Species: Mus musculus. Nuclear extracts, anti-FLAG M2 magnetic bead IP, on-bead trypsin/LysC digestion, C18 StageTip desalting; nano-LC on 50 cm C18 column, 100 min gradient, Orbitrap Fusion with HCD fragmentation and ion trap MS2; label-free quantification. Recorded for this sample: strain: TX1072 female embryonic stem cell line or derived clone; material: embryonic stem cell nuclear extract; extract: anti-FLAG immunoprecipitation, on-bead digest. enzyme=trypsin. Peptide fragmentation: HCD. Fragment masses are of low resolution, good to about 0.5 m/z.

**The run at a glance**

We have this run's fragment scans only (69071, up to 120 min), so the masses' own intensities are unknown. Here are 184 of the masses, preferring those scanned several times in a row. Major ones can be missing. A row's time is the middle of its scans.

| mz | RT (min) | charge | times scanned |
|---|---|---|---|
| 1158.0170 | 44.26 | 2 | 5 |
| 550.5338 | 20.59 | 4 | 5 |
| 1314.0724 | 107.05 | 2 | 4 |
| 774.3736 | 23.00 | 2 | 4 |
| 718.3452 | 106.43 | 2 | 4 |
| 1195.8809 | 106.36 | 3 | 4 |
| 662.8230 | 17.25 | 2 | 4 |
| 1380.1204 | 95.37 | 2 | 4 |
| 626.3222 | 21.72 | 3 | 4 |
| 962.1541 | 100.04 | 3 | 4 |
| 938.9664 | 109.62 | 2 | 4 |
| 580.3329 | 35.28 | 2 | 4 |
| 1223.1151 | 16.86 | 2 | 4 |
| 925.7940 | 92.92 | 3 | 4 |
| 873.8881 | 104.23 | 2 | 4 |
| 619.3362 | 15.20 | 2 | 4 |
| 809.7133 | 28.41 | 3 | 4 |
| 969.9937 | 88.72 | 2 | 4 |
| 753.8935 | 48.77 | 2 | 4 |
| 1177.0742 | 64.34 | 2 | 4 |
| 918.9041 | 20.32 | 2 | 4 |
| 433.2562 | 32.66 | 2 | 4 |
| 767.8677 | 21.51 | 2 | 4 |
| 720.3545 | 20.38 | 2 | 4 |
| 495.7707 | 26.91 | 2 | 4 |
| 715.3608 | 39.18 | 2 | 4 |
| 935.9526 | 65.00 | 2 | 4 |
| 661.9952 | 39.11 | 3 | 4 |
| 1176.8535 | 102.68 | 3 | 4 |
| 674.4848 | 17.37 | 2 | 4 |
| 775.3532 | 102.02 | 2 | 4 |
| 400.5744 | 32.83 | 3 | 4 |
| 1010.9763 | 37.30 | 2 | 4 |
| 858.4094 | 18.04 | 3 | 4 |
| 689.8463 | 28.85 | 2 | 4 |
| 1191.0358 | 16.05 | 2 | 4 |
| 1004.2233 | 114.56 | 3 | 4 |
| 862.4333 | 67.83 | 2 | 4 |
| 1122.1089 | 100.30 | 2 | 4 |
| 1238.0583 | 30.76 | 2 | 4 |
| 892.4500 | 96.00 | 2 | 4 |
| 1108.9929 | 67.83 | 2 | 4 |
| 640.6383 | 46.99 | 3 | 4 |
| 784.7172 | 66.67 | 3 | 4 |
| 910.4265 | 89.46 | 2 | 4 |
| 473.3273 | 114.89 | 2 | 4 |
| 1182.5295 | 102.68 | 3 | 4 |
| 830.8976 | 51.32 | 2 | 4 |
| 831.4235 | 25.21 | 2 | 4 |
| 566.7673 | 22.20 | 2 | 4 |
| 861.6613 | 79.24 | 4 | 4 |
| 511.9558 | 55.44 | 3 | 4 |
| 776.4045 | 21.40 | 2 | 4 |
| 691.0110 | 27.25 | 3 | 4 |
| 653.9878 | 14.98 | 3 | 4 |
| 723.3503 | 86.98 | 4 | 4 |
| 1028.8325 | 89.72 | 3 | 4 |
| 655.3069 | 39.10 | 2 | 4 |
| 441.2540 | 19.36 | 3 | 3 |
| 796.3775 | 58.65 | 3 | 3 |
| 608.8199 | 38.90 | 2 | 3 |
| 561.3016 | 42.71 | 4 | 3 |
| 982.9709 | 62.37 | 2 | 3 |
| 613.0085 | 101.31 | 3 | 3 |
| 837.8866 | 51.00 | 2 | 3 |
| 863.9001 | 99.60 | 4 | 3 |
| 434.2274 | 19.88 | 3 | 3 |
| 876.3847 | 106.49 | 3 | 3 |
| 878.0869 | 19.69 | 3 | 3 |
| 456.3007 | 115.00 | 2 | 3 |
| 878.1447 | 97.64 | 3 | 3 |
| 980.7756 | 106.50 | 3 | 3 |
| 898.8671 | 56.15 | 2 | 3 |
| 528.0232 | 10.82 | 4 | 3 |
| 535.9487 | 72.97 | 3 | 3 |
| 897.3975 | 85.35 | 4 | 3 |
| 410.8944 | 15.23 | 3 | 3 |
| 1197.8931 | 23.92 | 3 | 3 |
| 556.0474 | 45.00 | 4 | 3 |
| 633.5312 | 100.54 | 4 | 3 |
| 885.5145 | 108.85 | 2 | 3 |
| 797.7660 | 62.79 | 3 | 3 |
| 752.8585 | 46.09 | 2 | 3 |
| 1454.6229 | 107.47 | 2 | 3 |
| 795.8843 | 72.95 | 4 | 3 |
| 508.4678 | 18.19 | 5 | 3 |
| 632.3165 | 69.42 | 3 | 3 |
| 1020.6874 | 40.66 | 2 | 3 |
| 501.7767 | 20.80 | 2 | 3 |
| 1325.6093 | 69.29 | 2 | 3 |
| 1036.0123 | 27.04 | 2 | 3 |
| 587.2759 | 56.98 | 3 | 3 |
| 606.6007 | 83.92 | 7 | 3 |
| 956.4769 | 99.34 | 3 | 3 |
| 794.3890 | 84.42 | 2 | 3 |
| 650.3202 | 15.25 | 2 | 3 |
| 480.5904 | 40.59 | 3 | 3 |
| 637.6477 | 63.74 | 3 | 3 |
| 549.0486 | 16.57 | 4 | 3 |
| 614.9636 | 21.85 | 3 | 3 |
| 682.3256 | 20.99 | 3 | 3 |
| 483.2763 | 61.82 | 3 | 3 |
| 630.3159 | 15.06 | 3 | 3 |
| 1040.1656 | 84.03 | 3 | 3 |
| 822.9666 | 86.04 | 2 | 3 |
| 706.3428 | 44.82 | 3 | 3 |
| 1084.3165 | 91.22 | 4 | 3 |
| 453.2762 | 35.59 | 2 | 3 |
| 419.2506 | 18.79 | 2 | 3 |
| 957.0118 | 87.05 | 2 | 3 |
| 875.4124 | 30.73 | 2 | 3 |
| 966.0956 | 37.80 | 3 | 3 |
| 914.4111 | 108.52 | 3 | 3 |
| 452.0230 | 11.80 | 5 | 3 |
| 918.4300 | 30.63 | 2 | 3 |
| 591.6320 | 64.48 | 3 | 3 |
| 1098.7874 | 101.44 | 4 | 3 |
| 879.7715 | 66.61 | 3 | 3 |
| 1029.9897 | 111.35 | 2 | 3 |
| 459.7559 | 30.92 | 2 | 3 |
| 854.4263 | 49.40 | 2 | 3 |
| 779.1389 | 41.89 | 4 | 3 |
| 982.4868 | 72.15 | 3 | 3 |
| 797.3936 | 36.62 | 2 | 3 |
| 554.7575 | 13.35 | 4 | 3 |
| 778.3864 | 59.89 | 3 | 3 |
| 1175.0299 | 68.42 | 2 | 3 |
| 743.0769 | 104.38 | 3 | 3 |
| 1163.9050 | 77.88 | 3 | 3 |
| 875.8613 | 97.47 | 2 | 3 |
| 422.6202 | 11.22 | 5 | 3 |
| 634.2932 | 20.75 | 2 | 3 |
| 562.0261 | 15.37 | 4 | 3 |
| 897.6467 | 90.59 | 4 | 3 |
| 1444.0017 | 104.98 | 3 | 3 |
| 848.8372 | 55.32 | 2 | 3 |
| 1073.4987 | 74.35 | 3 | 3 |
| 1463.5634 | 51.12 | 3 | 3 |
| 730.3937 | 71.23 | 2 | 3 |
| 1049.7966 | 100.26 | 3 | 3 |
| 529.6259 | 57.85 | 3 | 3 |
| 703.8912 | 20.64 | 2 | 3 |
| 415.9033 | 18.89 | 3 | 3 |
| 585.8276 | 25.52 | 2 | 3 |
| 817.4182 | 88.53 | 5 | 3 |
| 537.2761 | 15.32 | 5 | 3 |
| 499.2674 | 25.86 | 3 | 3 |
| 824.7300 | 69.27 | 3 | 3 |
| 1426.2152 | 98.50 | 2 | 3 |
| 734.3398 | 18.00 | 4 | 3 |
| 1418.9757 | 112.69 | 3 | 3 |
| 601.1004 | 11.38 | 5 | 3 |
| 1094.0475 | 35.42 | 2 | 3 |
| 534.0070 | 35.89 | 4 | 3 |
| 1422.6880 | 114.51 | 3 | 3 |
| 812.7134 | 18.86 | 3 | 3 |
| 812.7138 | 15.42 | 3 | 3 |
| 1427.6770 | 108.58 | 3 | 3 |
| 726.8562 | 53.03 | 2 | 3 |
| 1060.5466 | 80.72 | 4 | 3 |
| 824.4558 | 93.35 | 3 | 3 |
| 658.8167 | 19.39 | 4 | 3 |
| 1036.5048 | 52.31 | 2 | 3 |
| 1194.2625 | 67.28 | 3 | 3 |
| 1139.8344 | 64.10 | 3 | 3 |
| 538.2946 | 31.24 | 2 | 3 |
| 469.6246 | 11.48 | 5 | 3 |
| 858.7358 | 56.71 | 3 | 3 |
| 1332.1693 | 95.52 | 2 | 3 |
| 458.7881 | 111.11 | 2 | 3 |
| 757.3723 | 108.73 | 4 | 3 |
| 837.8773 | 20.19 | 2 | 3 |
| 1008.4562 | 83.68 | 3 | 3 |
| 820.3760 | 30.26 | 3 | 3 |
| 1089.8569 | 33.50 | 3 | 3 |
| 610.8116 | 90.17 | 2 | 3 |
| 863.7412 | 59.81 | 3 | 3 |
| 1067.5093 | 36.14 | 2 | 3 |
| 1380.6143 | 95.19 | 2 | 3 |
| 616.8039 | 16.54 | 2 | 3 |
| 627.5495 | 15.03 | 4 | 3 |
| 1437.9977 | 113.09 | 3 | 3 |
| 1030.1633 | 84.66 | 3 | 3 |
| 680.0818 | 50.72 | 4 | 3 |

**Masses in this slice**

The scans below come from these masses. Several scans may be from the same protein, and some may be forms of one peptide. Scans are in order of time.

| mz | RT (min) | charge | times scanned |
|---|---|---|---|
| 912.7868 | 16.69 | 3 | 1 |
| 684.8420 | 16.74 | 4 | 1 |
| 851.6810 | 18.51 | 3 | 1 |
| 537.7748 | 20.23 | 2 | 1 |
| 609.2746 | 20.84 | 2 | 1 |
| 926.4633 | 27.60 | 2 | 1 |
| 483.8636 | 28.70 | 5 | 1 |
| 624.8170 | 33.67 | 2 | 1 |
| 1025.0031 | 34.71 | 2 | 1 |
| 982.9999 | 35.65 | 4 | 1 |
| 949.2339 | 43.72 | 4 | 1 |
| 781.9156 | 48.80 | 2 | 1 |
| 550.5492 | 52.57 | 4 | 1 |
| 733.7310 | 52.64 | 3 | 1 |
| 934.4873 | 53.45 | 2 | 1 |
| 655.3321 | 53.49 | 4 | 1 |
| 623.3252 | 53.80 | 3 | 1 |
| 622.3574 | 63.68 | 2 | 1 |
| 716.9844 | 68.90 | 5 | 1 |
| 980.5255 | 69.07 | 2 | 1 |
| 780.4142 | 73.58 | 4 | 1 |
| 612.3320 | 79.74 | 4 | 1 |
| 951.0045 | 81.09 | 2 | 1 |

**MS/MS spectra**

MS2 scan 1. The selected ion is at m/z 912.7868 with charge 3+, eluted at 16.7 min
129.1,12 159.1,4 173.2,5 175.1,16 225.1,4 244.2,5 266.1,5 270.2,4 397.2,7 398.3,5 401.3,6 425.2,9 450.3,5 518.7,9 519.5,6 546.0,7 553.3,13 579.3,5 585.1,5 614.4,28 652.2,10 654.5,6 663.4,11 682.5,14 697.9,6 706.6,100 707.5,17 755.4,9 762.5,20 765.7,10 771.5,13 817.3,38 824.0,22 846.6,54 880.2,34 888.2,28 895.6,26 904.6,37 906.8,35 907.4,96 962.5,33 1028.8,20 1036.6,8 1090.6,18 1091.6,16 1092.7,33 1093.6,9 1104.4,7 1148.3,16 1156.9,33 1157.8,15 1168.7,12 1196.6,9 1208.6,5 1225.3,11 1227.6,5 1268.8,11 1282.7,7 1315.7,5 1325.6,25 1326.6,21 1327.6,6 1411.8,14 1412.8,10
Suggested sequence: VTSHQEKEAWEPSHKEATMELLR (confident, 99%)
Interpreted peaks: 706.6 y12^2+; 817.3 y20^3+ or b21^3+; 906.8 parent-H2O^3+; 880.2 y22^3+; 1092.7 y18^2+; 962.5 y8; 1156.9 y19^2+; 614.4 y10^2+; 888.2 b15^2+; 1325.6 b11; 824.0 b14^2+; 1326.6 b11 isotope; 762.5 y6; 1090.6 y9; 175.1 y1; 1091.6 y9 isotope; 1411.8 y12; 553.3 b5; 1168.7 b20^2+; 663.4 b11^2+; 1225.3 y20^2+ or b21^2+; 1268.8 y21^2+; 1412.8 y12 isotope; 755.4 b13^2+; 1196.6 b10; 425.2 b4; 546.0 y9^2+; 397.2 a4; 401.3 y3; 654.5 b11-H2O^2+; 1227.6 y10; 173.2 a2; 159.1 W immonium

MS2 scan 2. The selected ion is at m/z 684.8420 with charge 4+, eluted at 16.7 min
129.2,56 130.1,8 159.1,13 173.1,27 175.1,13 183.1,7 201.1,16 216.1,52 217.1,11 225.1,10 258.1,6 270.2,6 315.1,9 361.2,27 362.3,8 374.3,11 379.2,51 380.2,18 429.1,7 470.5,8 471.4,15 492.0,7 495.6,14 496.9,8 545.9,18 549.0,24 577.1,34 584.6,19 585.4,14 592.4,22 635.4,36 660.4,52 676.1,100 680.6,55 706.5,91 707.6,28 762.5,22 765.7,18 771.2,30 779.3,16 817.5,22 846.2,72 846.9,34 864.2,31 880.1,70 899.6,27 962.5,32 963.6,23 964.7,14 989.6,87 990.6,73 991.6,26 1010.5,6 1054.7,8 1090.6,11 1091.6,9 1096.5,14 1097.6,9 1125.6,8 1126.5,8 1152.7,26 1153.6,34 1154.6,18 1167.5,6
Same neutral mass as scan 1, in a different charge state and at about the same time. Shared peaks include that scan's y1, y6, y8, y9, y9^2+, y12^2+ and y22^3+.
Suggested sequence: VTSHQEKEAWEPSHKEATMELLR (confident, 99%)
Interpreted peaks: 706.5 y12^2+; 846.2 y21^3+; 880.1 y22^3+; 680.6 parent-H2O^4+; 635.4 b16^3+; 962.5 y8; 864.2 y14^2+; 771.2 y13^2+; 899.6 y15^2+; 173.1 a2; 963.6 y8 isotope; 762.5 y6; 592.4 b15^3+; 545.9 y9^2+; 201.1 b2; 471.4 y12^3+; 175.1 y1; 159.1 W immonium; 1090.6 y9; 1091.6 y9 isotope; 470.5 b8^2+; 183.1 b2-H2O; 1010.5 b9

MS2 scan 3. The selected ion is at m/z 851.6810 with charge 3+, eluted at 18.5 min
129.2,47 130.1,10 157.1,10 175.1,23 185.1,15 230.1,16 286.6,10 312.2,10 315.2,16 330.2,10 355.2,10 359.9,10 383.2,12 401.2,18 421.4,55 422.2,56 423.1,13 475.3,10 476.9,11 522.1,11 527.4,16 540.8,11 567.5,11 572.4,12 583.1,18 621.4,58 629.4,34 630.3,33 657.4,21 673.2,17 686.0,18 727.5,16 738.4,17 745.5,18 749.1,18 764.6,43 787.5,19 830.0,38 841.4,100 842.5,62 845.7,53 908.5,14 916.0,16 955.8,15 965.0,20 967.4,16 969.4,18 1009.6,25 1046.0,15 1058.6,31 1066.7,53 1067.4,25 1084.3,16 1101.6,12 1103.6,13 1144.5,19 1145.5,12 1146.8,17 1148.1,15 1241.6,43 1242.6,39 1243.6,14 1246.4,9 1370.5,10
Suggested sequence: TKGC[+31.9898]NSDDNLCEPSSEPDGPYHR (fairly confident, 85%)
Interpreted peaks: 841.4 y7; 842.5 y7 isotope; 621.4 y11^2+; 422.2 b4; 421.4 y7^2+; 845.7 parent-H2O^3+; 1066.7 y19^2+; 1241.6 y11; 1242.6 y11 isotope; 629.4 y5; 1009.6 y18^2+; 175.1 y1; 1144.5 y10; 749.1 b14^2+; 686.0 y12^2+; 738.4 b7; 967.4 b9; 315.2 y5^2+; 230.1 b2; 908.5 y16^2+; 423.1 b4 isotope; 572.4 y4; 1145.5 y10 isotope; 540.8 b10^2+; 1370.5 y12; 312.2 y2; 475.3 y3

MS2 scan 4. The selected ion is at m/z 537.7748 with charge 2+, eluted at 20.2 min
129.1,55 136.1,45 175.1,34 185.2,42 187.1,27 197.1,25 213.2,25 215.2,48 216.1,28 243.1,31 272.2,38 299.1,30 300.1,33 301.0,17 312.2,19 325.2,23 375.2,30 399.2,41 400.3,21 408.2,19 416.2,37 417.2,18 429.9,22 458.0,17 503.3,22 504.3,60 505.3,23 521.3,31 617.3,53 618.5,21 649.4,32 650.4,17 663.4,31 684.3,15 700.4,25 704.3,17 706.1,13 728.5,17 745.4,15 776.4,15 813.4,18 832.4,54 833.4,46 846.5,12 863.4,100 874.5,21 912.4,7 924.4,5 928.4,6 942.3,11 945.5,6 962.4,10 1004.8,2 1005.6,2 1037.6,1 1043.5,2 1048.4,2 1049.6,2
Suggested sequence: ELSQLEAER (confident, 99%)
Interpreted peaks: 504.3 y4; 832.4 y7; 617.3 y5; 215.2 a2; 175.1 y1; 243.1 b2; 375.2 y3; 700.4 b6; 505.3 y4 isotope; 618.5 y5 isotope; 312.2 b3-H2O; 728.5 y6-NH3; 745.4 y6; 945.5 y8; 928.4 y8-NH3

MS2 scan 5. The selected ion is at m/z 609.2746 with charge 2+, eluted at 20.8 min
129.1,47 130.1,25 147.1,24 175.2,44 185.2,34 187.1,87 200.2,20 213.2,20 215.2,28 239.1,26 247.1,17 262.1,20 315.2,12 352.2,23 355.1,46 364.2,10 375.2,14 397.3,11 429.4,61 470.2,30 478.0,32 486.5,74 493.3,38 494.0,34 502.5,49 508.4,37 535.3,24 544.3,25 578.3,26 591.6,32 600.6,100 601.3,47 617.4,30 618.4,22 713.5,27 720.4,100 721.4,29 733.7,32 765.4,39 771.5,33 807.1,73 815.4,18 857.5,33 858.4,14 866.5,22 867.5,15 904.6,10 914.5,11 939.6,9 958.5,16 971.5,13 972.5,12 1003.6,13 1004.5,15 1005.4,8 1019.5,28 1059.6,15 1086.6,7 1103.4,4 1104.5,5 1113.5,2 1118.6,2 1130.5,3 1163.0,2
Suggested sequence: MDNHCELLSR (confident, 99%)
Interpreted peaks: 720.4 y6; 600.6 parent-H2O^2+; 486.5 y8^2+; 429.4 y7^2+; 175.2 y1; 857.5 y7; 617.4 y5; 721.4 y6 isotope; 262.1 y2; 247.1 b2; 858.4 y7 isotope; 375.2 y3; 971.5 y8; 1086.6 y9

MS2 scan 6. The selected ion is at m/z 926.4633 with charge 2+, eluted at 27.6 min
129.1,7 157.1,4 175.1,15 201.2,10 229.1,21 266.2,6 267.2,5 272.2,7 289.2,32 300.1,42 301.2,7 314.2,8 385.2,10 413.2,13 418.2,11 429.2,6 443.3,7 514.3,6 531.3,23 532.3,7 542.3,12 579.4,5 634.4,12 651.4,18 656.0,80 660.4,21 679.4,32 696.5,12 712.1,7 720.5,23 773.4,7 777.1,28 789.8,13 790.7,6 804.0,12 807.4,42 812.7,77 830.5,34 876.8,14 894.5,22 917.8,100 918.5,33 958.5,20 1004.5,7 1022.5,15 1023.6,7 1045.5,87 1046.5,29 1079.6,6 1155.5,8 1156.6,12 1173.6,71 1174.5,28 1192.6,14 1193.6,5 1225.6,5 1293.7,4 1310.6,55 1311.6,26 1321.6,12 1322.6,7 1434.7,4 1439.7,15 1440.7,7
Suggested sequence: VEALEHQSQGLELENR (confident, 99%)
Interpreted peaks: 917.8 parent-H2O^2+; 1045.5 y9; 656.0 y11^2+; 812.7 y14^2+; 1173.6 y10; 1310.6 y11; 300.1 b3; 807.4 b7; 830.5 y7; 679.4 b6; 289.2 y2; 1046.5 y9 isotope; 777.1 y13^2+; 1174.5 y10 isotope; 1311.6 y11 isotope; 531.3 y4; 720.5 y12^2+; 894.5 b8; 229.1 b2; 660.4 y5; 958.5 y8; 651.4 a6; 175.1 y1; 1439.7 y12; 1022.5 b9; 1192.6 b11; 413.2 b4; 1321.6 b12; 1156.6 y10-NH3; 542.3 b5; 418.2 y3; 385.2 a4; 201.2 a2; 1155.5 y10-H2O; 1004.5 b9-H2O; 532.3 y4 isotope; 773.4 y6; 1023.6 b9 isotope; 1322.6 b12 isotope; 1440.7 y12 isotope; 1079.6 b10; 1193.6 b11 isotope; 157.1 y1-H2O; 1434.7 b13

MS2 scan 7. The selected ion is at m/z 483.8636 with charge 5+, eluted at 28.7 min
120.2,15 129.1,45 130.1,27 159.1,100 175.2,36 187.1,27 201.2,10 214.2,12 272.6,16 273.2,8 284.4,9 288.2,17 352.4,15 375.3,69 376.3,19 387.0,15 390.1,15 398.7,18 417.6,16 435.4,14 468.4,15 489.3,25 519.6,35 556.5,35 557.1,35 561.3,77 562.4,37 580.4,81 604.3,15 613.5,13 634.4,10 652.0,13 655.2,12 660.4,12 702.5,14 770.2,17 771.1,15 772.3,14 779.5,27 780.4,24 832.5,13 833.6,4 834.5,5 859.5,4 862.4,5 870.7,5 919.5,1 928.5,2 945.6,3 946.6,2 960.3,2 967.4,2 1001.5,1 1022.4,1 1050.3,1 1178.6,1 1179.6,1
Suggested sequence: QIKDLEQEKGHLHQAVWSLR (confident, 99%)
Interpreted peaks: 159.1 W immonium; 580.4 b5-H2O; 561.3 y4; 375.3 y3; 562.4 y4 isotope; 175.2 y1; 519.6 b13^3+; 557.1 b9^2+; 376.3 y3 isotope; 288.2 y2; 770.2 b13-H2O^2+; 352.4 b3-H2O; 435.4 y11^3+; 214.2 a2; 660.4 y5; 859.5 y7

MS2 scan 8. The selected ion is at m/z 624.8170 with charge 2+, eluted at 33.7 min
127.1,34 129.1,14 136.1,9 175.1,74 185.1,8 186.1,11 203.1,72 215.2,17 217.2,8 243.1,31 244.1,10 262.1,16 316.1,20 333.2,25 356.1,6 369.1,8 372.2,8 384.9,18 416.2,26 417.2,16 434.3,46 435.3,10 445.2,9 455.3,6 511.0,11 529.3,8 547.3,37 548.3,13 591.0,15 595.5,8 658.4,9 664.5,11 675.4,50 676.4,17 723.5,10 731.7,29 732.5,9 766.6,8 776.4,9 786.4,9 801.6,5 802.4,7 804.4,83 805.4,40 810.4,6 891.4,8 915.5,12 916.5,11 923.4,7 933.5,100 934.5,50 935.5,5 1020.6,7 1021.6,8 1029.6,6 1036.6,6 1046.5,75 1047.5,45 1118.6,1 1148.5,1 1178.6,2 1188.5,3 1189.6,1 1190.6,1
Suggested sequence: AMLEEQLTASR (confident, 99%)
Interpreted peaks: 933.5 y8; 804.4 y7; 1046.5 y9; 175.1 y1 or a2; 203.1 b2; 934.5 y8 isotope; 675.4 y6; 434.3 y4; 1047.5 y9 isotope; 805.4 y7 isotope; 547.3 y5; 416.2 y4-H2O; 333.2 y3; 316.1 b3; 676.4 y6 isotope; 262.1 y2; 548.3 y5 isotope; 915.5 y8-H2O; 186.1 b2-NH3; 435.3 y4 isotope; 445.2 b4; 658.4 y6-NH3; 786.4 y7-H2O; 529.3 y5-H2O; 185.1 b2-H2O; 1029.6 y9-NH3

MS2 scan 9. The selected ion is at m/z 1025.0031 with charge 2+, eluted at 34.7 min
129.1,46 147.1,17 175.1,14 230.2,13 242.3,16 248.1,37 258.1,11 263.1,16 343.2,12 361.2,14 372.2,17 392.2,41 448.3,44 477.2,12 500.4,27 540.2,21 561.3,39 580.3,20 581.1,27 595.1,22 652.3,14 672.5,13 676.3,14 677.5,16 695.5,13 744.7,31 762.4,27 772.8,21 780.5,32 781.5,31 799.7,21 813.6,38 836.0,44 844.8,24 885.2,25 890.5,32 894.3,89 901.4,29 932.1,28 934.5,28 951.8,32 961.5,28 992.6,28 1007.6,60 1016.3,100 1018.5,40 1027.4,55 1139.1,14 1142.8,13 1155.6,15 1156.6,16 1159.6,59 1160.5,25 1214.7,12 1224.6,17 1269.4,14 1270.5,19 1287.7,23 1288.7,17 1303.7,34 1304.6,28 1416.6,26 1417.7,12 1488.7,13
Suggested sequence: FDELKEQHQSMDISLTK (confident, 99%)
Interpreted peaks: 1016.3 parent-H2O^2+; 894.3 y8 or y15^2+; 1159.6 y10; 1027.4 b8; 129.1 y1-H2O; 448.3 y4; 392.2 b3; 561.3 y5; 248.1 y2; 951.8 y16^2+; 890.5 b7; 901.4 b15^2+; 762.4 b6; 1416.6 y12; 1160.5 y10 isotope; 1287.7 y11; 772.8 y13^2+; 580.3 y10^2+; 1270.5 y11-NH3; 147.1 y1; 1224.6 b10-H2O; 1288.7 y11 isotope; 263.1 b2; 1155.6 b9; 676.3 y6; 361.2 y3; 1488.7 b12; 230.2 y2-H2O; 343.2 y3-H2O; 1417.7 y12 isotope; 477.2 a4

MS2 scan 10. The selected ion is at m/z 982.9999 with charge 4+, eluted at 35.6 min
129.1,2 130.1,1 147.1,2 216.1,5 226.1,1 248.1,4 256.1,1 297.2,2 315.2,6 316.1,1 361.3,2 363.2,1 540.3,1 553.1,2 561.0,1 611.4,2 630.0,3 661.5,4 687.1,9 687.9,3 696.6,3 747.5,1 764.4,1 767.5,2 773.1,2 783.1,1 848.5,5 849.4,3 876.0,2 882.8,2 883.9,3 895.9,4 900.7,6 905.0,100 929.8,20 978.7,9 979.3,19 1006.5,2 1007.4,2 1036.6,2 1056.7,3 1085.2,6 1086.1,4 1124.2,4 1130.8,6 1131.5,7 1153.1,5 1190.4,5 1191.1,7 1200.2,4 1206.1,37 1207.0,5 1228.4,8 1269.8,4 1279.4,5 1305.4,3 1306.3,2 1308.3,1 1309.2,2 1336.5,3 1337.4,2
Suggested sequence: SKVPQHSGEVATVAPVRPGLGTSEGDGGPGHGYSEGLLTK (confident, 98%)
Interpreted peaks: 978.7 parent-H2O^4+; 687.1 y14^2+; 1130.8 y35^3+; 315.2 b3; 1279.4 b26^2+; 216.1 b2; 1269.8 y26^2+; 248.1 y2; 1336.5 b28^2+; 1305.4 y27^2+; 630.0 y12^2+; 129.1 y1-H2O; 297.2 b3-H2O; 611.4 b12^2+; 764.4 b7

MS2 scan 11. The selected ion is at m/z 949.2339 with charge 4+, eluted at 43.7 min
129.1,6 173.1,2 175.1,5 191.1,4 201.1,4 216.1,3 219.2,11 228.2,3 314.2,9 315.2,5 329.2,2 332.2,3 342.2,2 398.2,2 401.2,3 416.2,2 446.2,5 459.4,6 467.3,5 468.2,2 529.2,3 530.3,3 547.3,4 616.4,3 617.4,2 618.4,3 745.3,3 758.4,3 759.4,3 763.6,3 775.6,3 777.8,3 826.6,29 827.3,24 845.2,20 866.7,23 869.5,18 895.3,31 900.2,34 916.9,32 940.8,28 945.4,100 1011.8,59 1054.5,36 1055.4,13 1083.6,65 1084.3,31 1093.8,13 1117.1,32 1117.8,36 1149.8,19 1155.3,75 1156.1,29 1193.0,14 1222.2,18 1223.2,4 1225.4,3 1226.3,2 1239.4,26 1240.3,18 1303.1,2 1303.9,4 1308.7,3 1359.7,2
Suggested sequence: MSINTSEGQQLKPGHYVKPNLRPSEAEALAGMPSR (fairly confident, 90%)
Interpreted peaks: 1155.3 y32^3+; 1083.6 y30^3+ or b30^3+; 1054.5 y29^3+; 1117.1 y31^3+; 826.6 y23^3+; 1239.4 y23^2+; 827.3 b22^3+; 869.5 y24^3+; 1193.0 y33^3+; 1093.8 y20^2+; 219.2 b2; 314.2 b3-H2O; 446.2 b4; 175.1 y1; 201.1 b2-H2O; 191.1 a2; 745.3 b7-H2O; 332.2 b3; 616.4 b6-H2O; 618.4 y6; 1359.7 y25^2+; 1303.1 y24^2+; 342.2 y3-NH3

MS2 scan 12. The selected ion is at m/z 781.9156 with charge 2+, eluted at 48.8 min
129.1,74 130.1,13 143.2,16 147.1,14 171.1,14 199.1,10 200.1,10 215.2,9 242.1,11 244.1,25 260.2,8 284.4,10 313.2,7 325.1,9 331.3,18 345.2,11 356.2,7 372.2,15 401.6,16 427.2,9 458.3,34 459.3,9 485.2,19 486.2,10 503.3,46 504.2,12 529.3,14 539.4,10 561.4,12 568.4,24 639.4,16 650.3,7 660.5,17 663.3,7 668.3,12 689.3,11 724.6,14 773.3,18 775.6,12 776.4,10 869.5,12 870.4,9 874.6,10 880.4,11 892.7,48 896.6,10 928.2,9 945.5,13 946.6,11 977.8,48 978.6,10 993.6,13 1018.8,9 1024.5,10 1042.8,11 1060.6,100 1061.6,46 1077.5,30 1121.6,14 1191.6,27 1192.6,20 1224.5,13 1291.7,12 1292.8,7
Suggested sequence: DGAKMPTSFVAPTIK (confident, 99%)
Interpreted peaks: 1060.6 y10; 129.1 y1-H2O; 503.3 b5; 1061.6 y10 isotope; 458.3 y4; 1191.6 y11; 244.1 b3; 1192.6 y11 isotope; 485.2 b5-H2O; 660.5 y12^2+; 372.2 b4; 724.6 y14^2+; 529.3 y5; 147.1 y1; 945.5 y9-H2O; 504.2 b5 isotope; 775.6 y7; 242.1 y2-H2O; 459.3 y4 isotope; 260.2 y2

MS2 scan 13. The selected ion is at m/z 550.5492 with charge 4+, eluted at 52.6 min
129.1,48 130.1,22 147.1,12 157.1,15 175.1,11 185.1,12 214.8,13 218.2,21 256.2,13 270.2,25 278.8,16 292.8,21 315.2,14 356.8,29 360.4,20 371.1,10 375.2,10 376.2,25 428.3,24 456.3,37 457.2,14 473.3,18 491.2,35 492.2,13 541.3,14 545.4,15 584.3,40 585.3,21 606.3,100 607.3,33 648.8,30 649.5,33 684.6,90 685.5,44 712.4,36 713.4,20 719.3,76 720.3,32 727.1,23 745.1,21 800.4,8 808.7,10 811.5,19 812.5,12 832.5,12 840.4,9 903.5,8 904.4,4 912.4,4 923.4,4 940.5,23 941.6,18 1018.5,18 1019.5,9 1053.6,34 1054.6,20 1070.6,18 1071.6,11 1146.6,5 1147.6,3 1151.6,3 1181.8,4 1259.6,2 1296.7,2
Suggested sequence: RLWQQVELKDAILDDSAAK (confident, 99%)
Interpreted peaks: 606.3 y6; 684.6 b11^2+; 719.3 y7; 129.1 y1-H2O or a1; 584.3 b4; 456.3 b3; 712.4 b5; 491.2 y5; 1053.6 b8; 607.3 y6 isotope; 720.3 y7 isotope; 648.8 b10^2+; 356.8 b5^2+; 376.2 y4; 270.2 b2; 428.3 a3; 940.5 b7; 218.2 y2; 292.8 b4^2+; 713.4 b5 isotope; 1054.6 b8 isotope; 360.4 y7^2+; 811.5 b6; 1018.5 y10; 473.3 y5-H2O; 941.6 b7 isotope; 457.2 b3 isotope; 492.2 y5 isotope; 812.5 b6 isotope; 147.1 y1; 832.5 y8; 808.7 y15^2+; 1019.5 y10 isotope; 903.5 y9; 800.4 y15-NH3^2+; 1146.6 y11; 923.4 b7-NH3; 1181.8 b9; 912.4 b15^2+; 904.4 y9 isotope; 1147.6 y11 isotope; 1259.6 y12; 1296.7 b10

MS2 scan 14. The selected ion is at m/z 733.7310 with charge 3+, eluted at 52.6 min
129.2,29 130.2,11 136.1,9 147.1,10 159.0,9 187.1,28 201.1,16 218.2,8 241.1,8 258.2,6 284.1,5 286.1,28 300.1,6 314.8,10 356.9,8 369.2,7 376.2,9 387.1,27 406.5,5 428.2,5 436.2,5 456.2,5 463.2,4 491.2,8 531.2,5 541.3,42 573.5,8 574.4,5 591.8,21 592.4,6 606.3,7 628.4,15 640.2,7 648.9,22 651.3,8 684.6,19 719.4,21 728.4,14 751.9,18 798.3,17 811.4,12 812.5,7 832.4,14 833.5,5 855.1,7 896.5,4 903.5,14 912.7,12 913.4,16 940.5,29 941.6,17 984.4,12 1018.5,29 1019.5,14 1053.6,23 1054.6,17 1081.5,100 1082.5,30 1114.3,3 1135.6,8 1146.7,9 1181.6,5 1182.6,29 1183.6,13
The same neutral mass as scan 13, at another charge and at about the same time. Recurring here: scan 13's y4, y5, y6, y7, y8, y9, y10 and y11.
Suggested sequence: RLWQQVELKDAILDDSAAK (confident, 99%)
Interpreted peaks: 940.5 b7; 129.2 a1 or y1-H2O; 1018.5 y10; 1053.6 b8; 648.9 b10^2+; 591.8 b9^2+; 719.4 y7; 684.6 b11^2+; 1054.6 b8 isotope; 941.6 b7 isotope; 201.1 y2-NH3; 903.5 y9; 1019.5 y10 isotope; 832.4 y8; 811.4 b6; 912.7 b15^2+; 147.1 y1; 159.0 W immonium; 376.2 y4; 1146.7 y11; 491.2 y5; 218.2 y2; 356.9 b5^2+; 812.5 b6 isotope; 855.1 b14^2+; 606.3 y6; 833.5 y8 isotope; 406.5 b6^2+; 428.2 a3; 1181.6 b9; 456.2 b3

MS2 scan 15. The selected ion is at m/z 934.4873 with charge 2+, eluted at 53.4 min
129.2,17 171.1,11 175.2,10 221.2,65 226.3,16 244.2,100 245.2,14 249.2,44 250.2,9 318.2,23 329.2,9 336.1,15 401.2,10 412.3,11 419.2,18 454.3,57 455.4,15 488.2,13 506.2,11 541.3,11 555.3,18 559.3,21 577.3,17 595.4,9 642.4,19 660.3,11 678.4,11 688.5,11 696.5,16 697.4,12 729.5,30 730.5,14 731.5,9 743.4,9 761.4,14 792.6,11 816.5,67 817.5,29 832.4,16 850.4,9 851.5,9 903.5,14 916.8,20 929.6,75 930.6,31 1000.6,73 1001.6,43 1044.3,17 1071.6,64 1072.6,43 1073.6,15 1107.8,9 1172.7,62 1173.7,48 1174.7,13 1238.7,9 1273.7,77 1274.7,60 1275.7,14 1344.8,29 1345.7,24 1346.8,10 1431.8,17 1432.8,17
Suggested sequence: TFSTSATTAALSSSTPIPK (confident, 99%)
Interpreted peaks: 244.2 y2; 1273.7 y13; 929.6 y9; 1000.6 y10; 816.5 y8; 221.2 a2; 1071.6 y11; 1172.7 y12; 1274.7 y13 isotope; 454.3 y4; 1173.7 y12 isotope; 249.2 b2; 1001.6 y10 isotope; 1072.6 y11 isotope; 930.6 y9 isotope; 729.5 y7; 1344.8 y14; 817.5 y8 isotope; 1345.7 y14 isotope; 318.2 b3-H2O; 642.4 y6; 555.3 y5; 419.2 b4-H2O; 577.3 b6-H2O; 1431.8 y15; 1432.8 y15 isotope; 129.2 y1-H2O; 226.3 y2-H2O; 696.5 b7; 455.4 y4 isotope; 336.1 b3; 730.5 y7 isotope; 678.4 b7-H2O; 506.2 b5-H2O; 595.4 b6; 850.4 b9-H2O

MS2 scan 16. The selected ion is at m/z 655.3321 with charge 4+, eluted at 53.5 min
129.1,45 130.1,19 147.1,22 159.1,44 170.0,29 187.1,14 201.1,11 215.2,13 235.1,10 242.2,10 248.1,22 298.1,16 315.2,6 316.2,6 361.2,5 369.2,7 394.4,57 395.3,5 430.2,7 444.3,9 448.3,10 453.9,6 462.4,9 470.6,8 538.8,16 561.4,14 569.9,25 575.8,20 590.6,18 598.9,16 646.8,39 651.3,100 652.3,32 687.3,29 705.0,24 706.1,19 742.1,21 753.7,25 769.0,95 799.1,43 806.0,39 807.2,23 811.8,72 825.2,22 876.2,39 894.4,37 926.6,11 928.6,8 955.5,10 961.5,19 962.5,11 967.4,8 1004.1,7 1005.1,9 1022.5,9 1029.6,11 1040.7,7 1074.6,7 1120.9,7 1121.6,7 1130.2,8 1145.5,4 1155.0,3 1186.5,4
Compared with scan 9, this peptide measures about 569.31 Da heavier. Shared peaks include that scan's y1, y2, y3, y4 and y5. Moved by the same mass, divided by the ion's charge: scan 9's b3 to 961.5 (b7 here), b15^2+ to 1186.5 (b19^2+ here).
Suggested sequence: WQVRFDELKEQHQSMDISLTK (confident, 99%)
Interpreted peaks: 769.0 y19^3+; 811.8 y20^3+; 129.1 y1-H2O; 159.1 W immonium; 799.1 b12^2+; 894.4 y8; 248.1 y2; 147.1 y1; 575.8 b13^3+; 961.5 b7; 298.1 b2-NH3; 561.4 y5; 1029.6 b16^2+; 962.5 b7 isotope; 448.3 y4; 1022.5 y9; 1074.6 b8; 315.2 b2; 361.2 y3; 1186.5 b19^2+

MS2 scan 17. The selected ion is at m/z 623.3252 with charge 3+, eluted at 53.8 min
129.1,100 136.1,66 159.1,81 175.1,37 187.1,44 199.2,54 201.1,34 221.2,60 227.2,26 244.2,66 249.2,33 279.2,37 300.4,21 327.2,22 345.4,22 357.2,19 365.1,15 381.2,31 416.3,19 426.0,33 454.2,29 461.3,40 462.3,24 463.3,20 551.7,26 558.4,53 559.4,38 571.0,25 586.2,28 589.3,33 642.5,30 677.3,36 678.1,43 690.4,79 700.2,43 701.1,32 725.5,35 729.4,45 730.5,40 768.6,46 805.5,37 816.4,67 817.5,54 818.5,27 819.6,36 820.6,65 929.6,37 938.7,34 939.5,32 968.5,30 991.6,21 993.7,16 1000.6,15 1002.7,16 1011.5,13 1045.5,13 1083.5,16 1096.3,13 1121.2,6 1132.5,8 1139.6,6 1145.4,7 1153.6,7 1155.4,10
The same neutral mass as scan 15, in a different charge state and at about the same time. The peaks in common include scan 15's b2, y2, y4, y6, y7, y8, y9 and y10.
Suggested sequence: TFSTSATTAALSSSTPIPK (confident, 99%)
Interpreted peaks: 129.1 y1-H2O; 816.4 y8; 244.2 y2; 221.2 a2; 729.4 y7; 461.3 b10-H2O^2+; 929.6 y9; 249.2 b2; 642.5 y6; 454.2 y4; 357.2 y3; 365.1 y7^2+; 1000.6 y10; 1139.6 b12

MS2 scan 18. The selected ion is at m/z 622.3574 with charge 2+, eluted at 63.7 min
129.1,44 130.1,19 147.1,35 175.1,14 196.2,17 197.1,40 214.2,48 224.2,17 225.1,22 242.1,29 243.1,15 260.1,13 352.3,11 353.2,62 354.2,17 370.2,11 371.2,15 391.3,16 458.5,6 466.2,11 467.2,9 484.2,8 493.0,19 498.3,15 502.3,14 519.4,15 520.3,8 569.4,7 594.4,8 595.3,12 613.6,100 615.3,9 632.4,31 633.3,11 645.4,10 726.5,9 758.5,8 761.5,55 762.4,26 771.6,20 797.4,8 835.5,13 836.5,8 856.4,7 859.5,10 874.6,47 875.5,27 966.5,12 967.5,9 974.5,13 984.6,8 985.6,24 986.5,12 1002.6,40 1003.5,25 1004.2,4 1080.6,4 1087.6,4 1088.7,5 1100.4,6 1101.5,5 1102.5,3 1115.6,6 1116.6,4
Suggested sequence: QLQIELQMIK (confident, 99%)
Interpreted peaks: 613.6 parent-H2O^2+; 353.2 b3-NH3; 761.5 y6; 214.2 a2; 874.6 y7; 129.1 y1-H2O; 1002.6 y8; 147.1 y1; 632.4 y5; 242.1 b2; 875.5 y7 isotope; 762.4 y6 isotope; 1003.5 y8 isotope; 985.6 y8-NH3; 225.1 b2-NH3; 224.2 b2-H2O; 354.2 b3-NH3 isotope; 391.3 y3; 519.4 y4; 835.5 b7-H2O; 260.1 y2; 966.5 b8-H2O; 595.3 b5-NH3; 986.5 y8-NH3 isotope; 633.3 y5 isotope; 352.3 b3-H2O; 370.2 b3; 466.2 b4-NH3; 594.4 b5-H2O; 984.6 b8 or y8-H2O; 1115.6 y9; 1116.6 y9 isotope; 1080.6 b9-NH3

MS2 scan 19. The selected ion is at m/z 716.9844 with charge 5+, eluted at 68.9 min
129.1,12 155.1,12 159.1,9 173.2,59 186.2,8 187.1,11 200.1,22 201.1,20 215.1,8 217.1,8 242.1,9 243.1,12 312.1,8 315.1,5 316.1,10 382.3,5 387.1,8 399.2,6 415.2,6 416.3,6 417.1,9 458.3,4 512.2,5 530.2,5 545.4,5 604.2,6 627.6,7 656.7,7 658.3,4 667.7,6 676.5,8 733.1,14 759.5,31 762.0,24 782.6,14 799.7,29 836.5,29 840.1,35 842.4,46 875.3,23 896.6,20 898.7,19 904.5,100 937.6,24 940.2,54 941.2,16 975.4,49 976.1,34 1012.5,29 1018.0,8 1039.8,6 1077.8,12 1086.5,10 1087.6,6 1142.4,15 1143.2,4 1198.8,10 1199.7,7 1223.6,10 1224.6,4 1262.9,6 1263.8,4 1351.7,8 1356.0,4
Suggested sequence: SLDTLQNVSVQLEGLERDKQQLGQENLELRK (confident, 99%)
Interpreted peaks: 904.5 y23^3+; 173.2 a2; 975.4 y25^3+ or b26^3+; 842.4 y21^3+; 1012.5 y8-NH3 or y26-NH3^3+; 799.7 b15^2+ or y20^3+; 762.0 y19^3+; 937.6 y24^3+ or b25^3+; 875.3 y22^3+; 1142.4 y19^2+; 1077.8 y18^2+; 129.1 y1-H2O; 1086.5 y9; 316.1 b3; 1198.8 y20^2+; 417.1 b4; 1018.0 y26^3+; 1262.9 y21^2+; 1087.6 y9 isotope; 512.2 b5-H2O; 530.2 b5; 545.4 y4; 1356.0 y23^2+

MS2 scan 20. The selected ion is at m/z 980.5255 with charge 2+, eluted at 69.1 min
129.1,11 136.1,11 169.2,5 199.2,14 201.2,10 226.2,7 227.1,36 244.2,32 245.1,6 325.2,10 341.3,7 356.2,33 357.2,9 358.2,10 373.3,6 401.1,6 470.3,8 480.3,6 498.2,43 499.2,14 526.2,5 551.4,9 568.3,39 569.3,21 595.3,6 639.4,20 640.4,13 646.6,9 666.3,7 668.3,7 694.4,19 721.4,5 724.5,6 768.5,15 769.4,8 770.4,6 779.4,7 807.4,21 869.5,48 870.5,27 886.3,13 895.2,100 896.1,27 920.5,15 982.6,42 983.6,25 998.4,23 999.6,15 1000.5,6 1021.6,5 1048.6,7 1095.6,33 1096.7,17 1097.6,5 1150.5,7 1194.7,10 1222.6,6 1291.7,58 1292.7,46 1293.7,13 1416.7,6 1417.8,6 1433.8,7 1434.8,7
Suggested sequence: NLQEGQVTDPRGIPLPPQ with an M+1 precursor (doubtful, 25%)
Interpreted peaks: 227.1 y2-NH3; 356.2 b3; 244.2 y2; 129.1 y1-H2O; 551.4 y5; 646.6 y6-H2O; 357.2 b3 isotope; 226.2 y2-H2O; 341.3 y3; 1417.8 y13; 721.4 y7

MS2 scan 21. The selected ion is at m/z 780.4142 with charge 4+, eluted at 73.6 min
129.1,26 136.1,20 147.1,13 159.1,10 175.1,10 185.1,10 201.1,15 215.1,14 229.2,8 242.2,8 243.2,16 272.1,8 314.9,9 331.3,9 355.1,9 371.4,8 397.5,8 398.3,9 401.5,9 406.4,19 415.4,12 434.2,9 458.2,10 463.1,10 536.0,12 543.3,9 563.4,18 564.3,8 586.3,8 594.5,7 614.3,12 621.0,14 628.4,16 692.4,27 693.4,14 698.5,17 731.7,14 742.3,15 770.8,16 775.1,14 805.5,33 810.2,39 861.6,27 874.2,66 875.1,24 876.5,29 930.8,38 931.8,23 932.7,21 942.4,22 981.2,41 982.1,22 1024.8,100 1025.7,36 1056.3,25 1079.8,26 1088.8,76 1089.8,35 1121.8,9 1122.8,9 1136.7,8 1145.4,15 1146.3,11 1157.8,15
Suggested sequence: LEKENQSLQSTIQGLRDTSLALEESSLK with an M+1 precursor (confident, 99%)
Interpreted peaks: 1024.8 y19^2+; 1088.8 y20^2+; 874.2 y16^2+; 981.2 y18^2+; 810.2 y15^2+; 930.8 y17^2+; 805.5 y7; 876.5 y8; 692.4 y6; 1056.3 b19-H2O^2+; 942.4 b8; 563.4 y5; 243.2 b2; 1145.4 y21^2+; 693.4 y6 isotope; 215.1 a2; 147.1 y1; 614.3 b5; 415.4 b7^2+; 536.0 b9^2+; 434.2 y4; 1121.8 b20^2+; 564.3 y5 isotope; 586.3 a5; 371.4 b3

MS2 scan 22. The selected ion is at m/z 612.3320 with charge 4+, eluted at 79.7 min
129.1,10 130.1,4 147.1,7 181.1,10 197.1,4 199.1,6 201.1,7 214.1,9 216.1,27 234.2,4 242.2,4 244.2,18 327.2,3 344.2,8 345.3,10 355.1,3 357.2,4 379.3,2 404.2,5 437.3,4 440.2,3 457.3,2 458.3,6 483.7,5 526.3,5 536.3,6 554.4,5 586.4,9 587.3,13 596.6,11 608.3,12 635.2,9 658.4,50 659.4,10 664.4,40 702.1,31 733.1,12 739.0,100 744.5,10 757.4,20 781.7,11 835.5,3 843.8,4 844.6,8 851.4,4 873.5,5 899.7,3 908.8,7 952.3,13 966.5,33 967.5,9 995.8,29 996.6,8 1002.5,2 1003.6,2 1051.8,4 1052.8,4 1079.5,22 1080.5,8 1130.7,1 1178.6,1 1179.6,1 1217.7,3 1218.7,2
Suggested sequence: SQQLSSELDKLSQELEKVGLSK (confident, 99%)
Interpreted peaks: 664.4 y18^3+; 702.1 y19^3+; 995.8 y18^2+; 216.1 b2; 952.3 y17^2+; 129.1 y1-H2O; 744.5 y20^3+; 635.2 y17^3+; 344.2 b3; 147.1 y1; 199.1 b2-NH3; 404.2 y4; 526.3 b5-H2O; 234.2 y2; 1217.7 y11; 327.2 b3-NH3; 440.2 b4-NH3; 1002.5 y9; 457.3 b4; 1218.7 y11 isotope; 1130.7 y10

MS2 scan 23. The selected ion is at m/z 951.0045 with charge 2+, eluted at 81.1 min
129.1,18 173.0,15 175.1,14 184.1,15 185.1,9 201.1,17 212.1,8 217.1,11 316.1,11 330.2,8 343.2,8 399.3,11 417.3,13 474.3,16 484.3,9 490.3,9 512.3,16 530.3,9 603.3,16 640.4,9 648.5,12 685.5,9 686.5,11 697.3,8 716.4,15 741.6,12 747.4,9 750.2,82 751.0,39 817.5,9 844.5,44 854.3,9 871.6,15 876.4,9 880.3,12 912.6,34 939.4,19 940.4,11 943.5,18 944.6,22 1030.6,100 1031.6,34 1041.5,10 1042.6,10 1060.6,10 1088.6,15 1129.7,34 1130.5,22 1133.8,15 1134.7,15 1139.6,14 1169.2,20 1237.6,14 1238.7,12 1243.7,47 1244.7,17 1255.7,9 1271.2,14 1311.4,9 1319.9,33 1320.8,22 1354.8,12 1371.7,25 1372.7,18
Suggested sequence: SLDTLQNVSVQLEGLER (confident, 98%)
Interpreted peaks: 1030.6 y9; 1243.7 y11; 844.5 y7; 1031.6 y9 isotope; 1129.7 y10; 1371.7 y12; 1130.5 y10 isotope; 1372.7 y12 isotope; 943.5 y8; 1244.7 y11 isotope; 201.1 b2; 603.3 y5; 512.3 b5-H2O; 474.3 y4; 716.4 y6; 871.6 b8; 173.0 a2; 175.1 y1; 417.3 y3 or b4; 316.1 b3; 399.3 y3-H2O or b4-H2O; 686.5 y12^2+; 530.3 b5; 640.4 b6-H2O

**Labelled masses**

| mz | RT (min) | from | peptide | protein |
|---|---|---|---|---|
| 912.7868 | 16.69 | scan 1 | VTSHQEKEAWEPSHKEATMELLR | Ccdc88c |
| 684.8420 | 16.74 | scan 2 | VTSHQEKEAWEPSHKEATMELLR | Ccdc88c |
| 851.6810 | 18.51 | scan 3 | TKGC[+31.9898]NSDDNLCEPSSEPDGPYHR | Ccdc88c |
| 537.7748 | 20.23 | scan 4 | ELSQLEAER | Ccdc88c |
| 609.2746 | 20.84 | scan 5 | MDNHCELLSR | Ccdc88c |
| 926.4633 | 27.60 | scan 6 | VEALEHQSQGLELENR | Ccdc88c |
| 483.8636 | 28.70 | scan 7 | QIKDLEQEKGHLHQAVWSLR | Ccdc88c |
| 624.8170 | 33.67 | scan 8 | AMLEEQLTASR | Ccdc88c |
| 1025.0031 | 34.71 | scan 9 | FDELKEQHQSMDISLTK | Ccdc88c |
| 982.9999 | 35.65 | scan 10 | SKVPQHSGEVATVAPVRPGLGTSEGDGGPGHGYSEGLLTK | Ccdc88c |
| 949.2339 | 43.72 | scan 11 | MSINTSEGQQLKPGHYVKPNLRPSEAEALAGMPSR | Ccdc88c |
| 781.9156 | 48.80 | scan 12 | DGAKMPTSFVAPTIK | Ccdc88c |
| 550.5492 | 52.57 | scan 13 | RLWQQVELKDAILDDSAAK | Ccdc88c |
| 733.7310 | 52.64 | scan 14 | RLWQQVELKDAILDDSAAK | Ccdc88c |
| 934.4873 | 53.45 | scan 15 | TFSTSATTAALSSSTPIPK | Ccdc88c |
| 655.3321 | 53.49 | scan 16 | WQVRFDELKEQHQSMDISLTK | Ccdc88c |
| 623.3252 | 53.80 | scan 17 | TFSTSATTAALSSSTPIPK | Ccdc88c |
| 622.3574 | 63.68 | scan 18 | QLQIELQMIK | Ccdc88c |
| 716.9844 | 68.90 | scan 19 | SLDTLQNVSVQLEGLERDKQQLGQENLELRK | Ccdc88c |
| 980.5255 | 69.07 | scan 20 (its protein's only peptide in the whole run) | NLQEGQVTDPRGIPLPPQ with an M+1 precursor (only a guess) | Cnot9, if the peptide is right (rests on one peptide) |
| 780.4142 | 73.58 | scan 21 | LEKENQSLQSTIQGLRDTSLALEESSLK with an M+1 precursor | Ccdc88c |
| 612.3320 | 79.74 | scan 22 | SQQLSSELDKLSQELEKVGLSK | Ccdc88c |
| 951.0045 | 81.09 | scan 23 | SLDTLQNVSVQLEGLER | Ccdc88c |

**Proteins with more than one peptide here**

- Scans 1, 2, 3, 4, 5, 6, 7, 8, 9, 10, 11, 12, 13, 14, 15, 16, 17, 18, 19, 21, 22 and 23: 19 peptides of Protein Daple (Ccdc88c, Q6VGS5). These scans cover residues 364-374, 468-495, 555-574, 658-673, 678-708, 785-793, 840-858, 918-939, 987-996, 1023-1045, 1287-1317, 1510-1528, 1533-1555, 1712-1761 and 1922-1961 of its 2009 residues.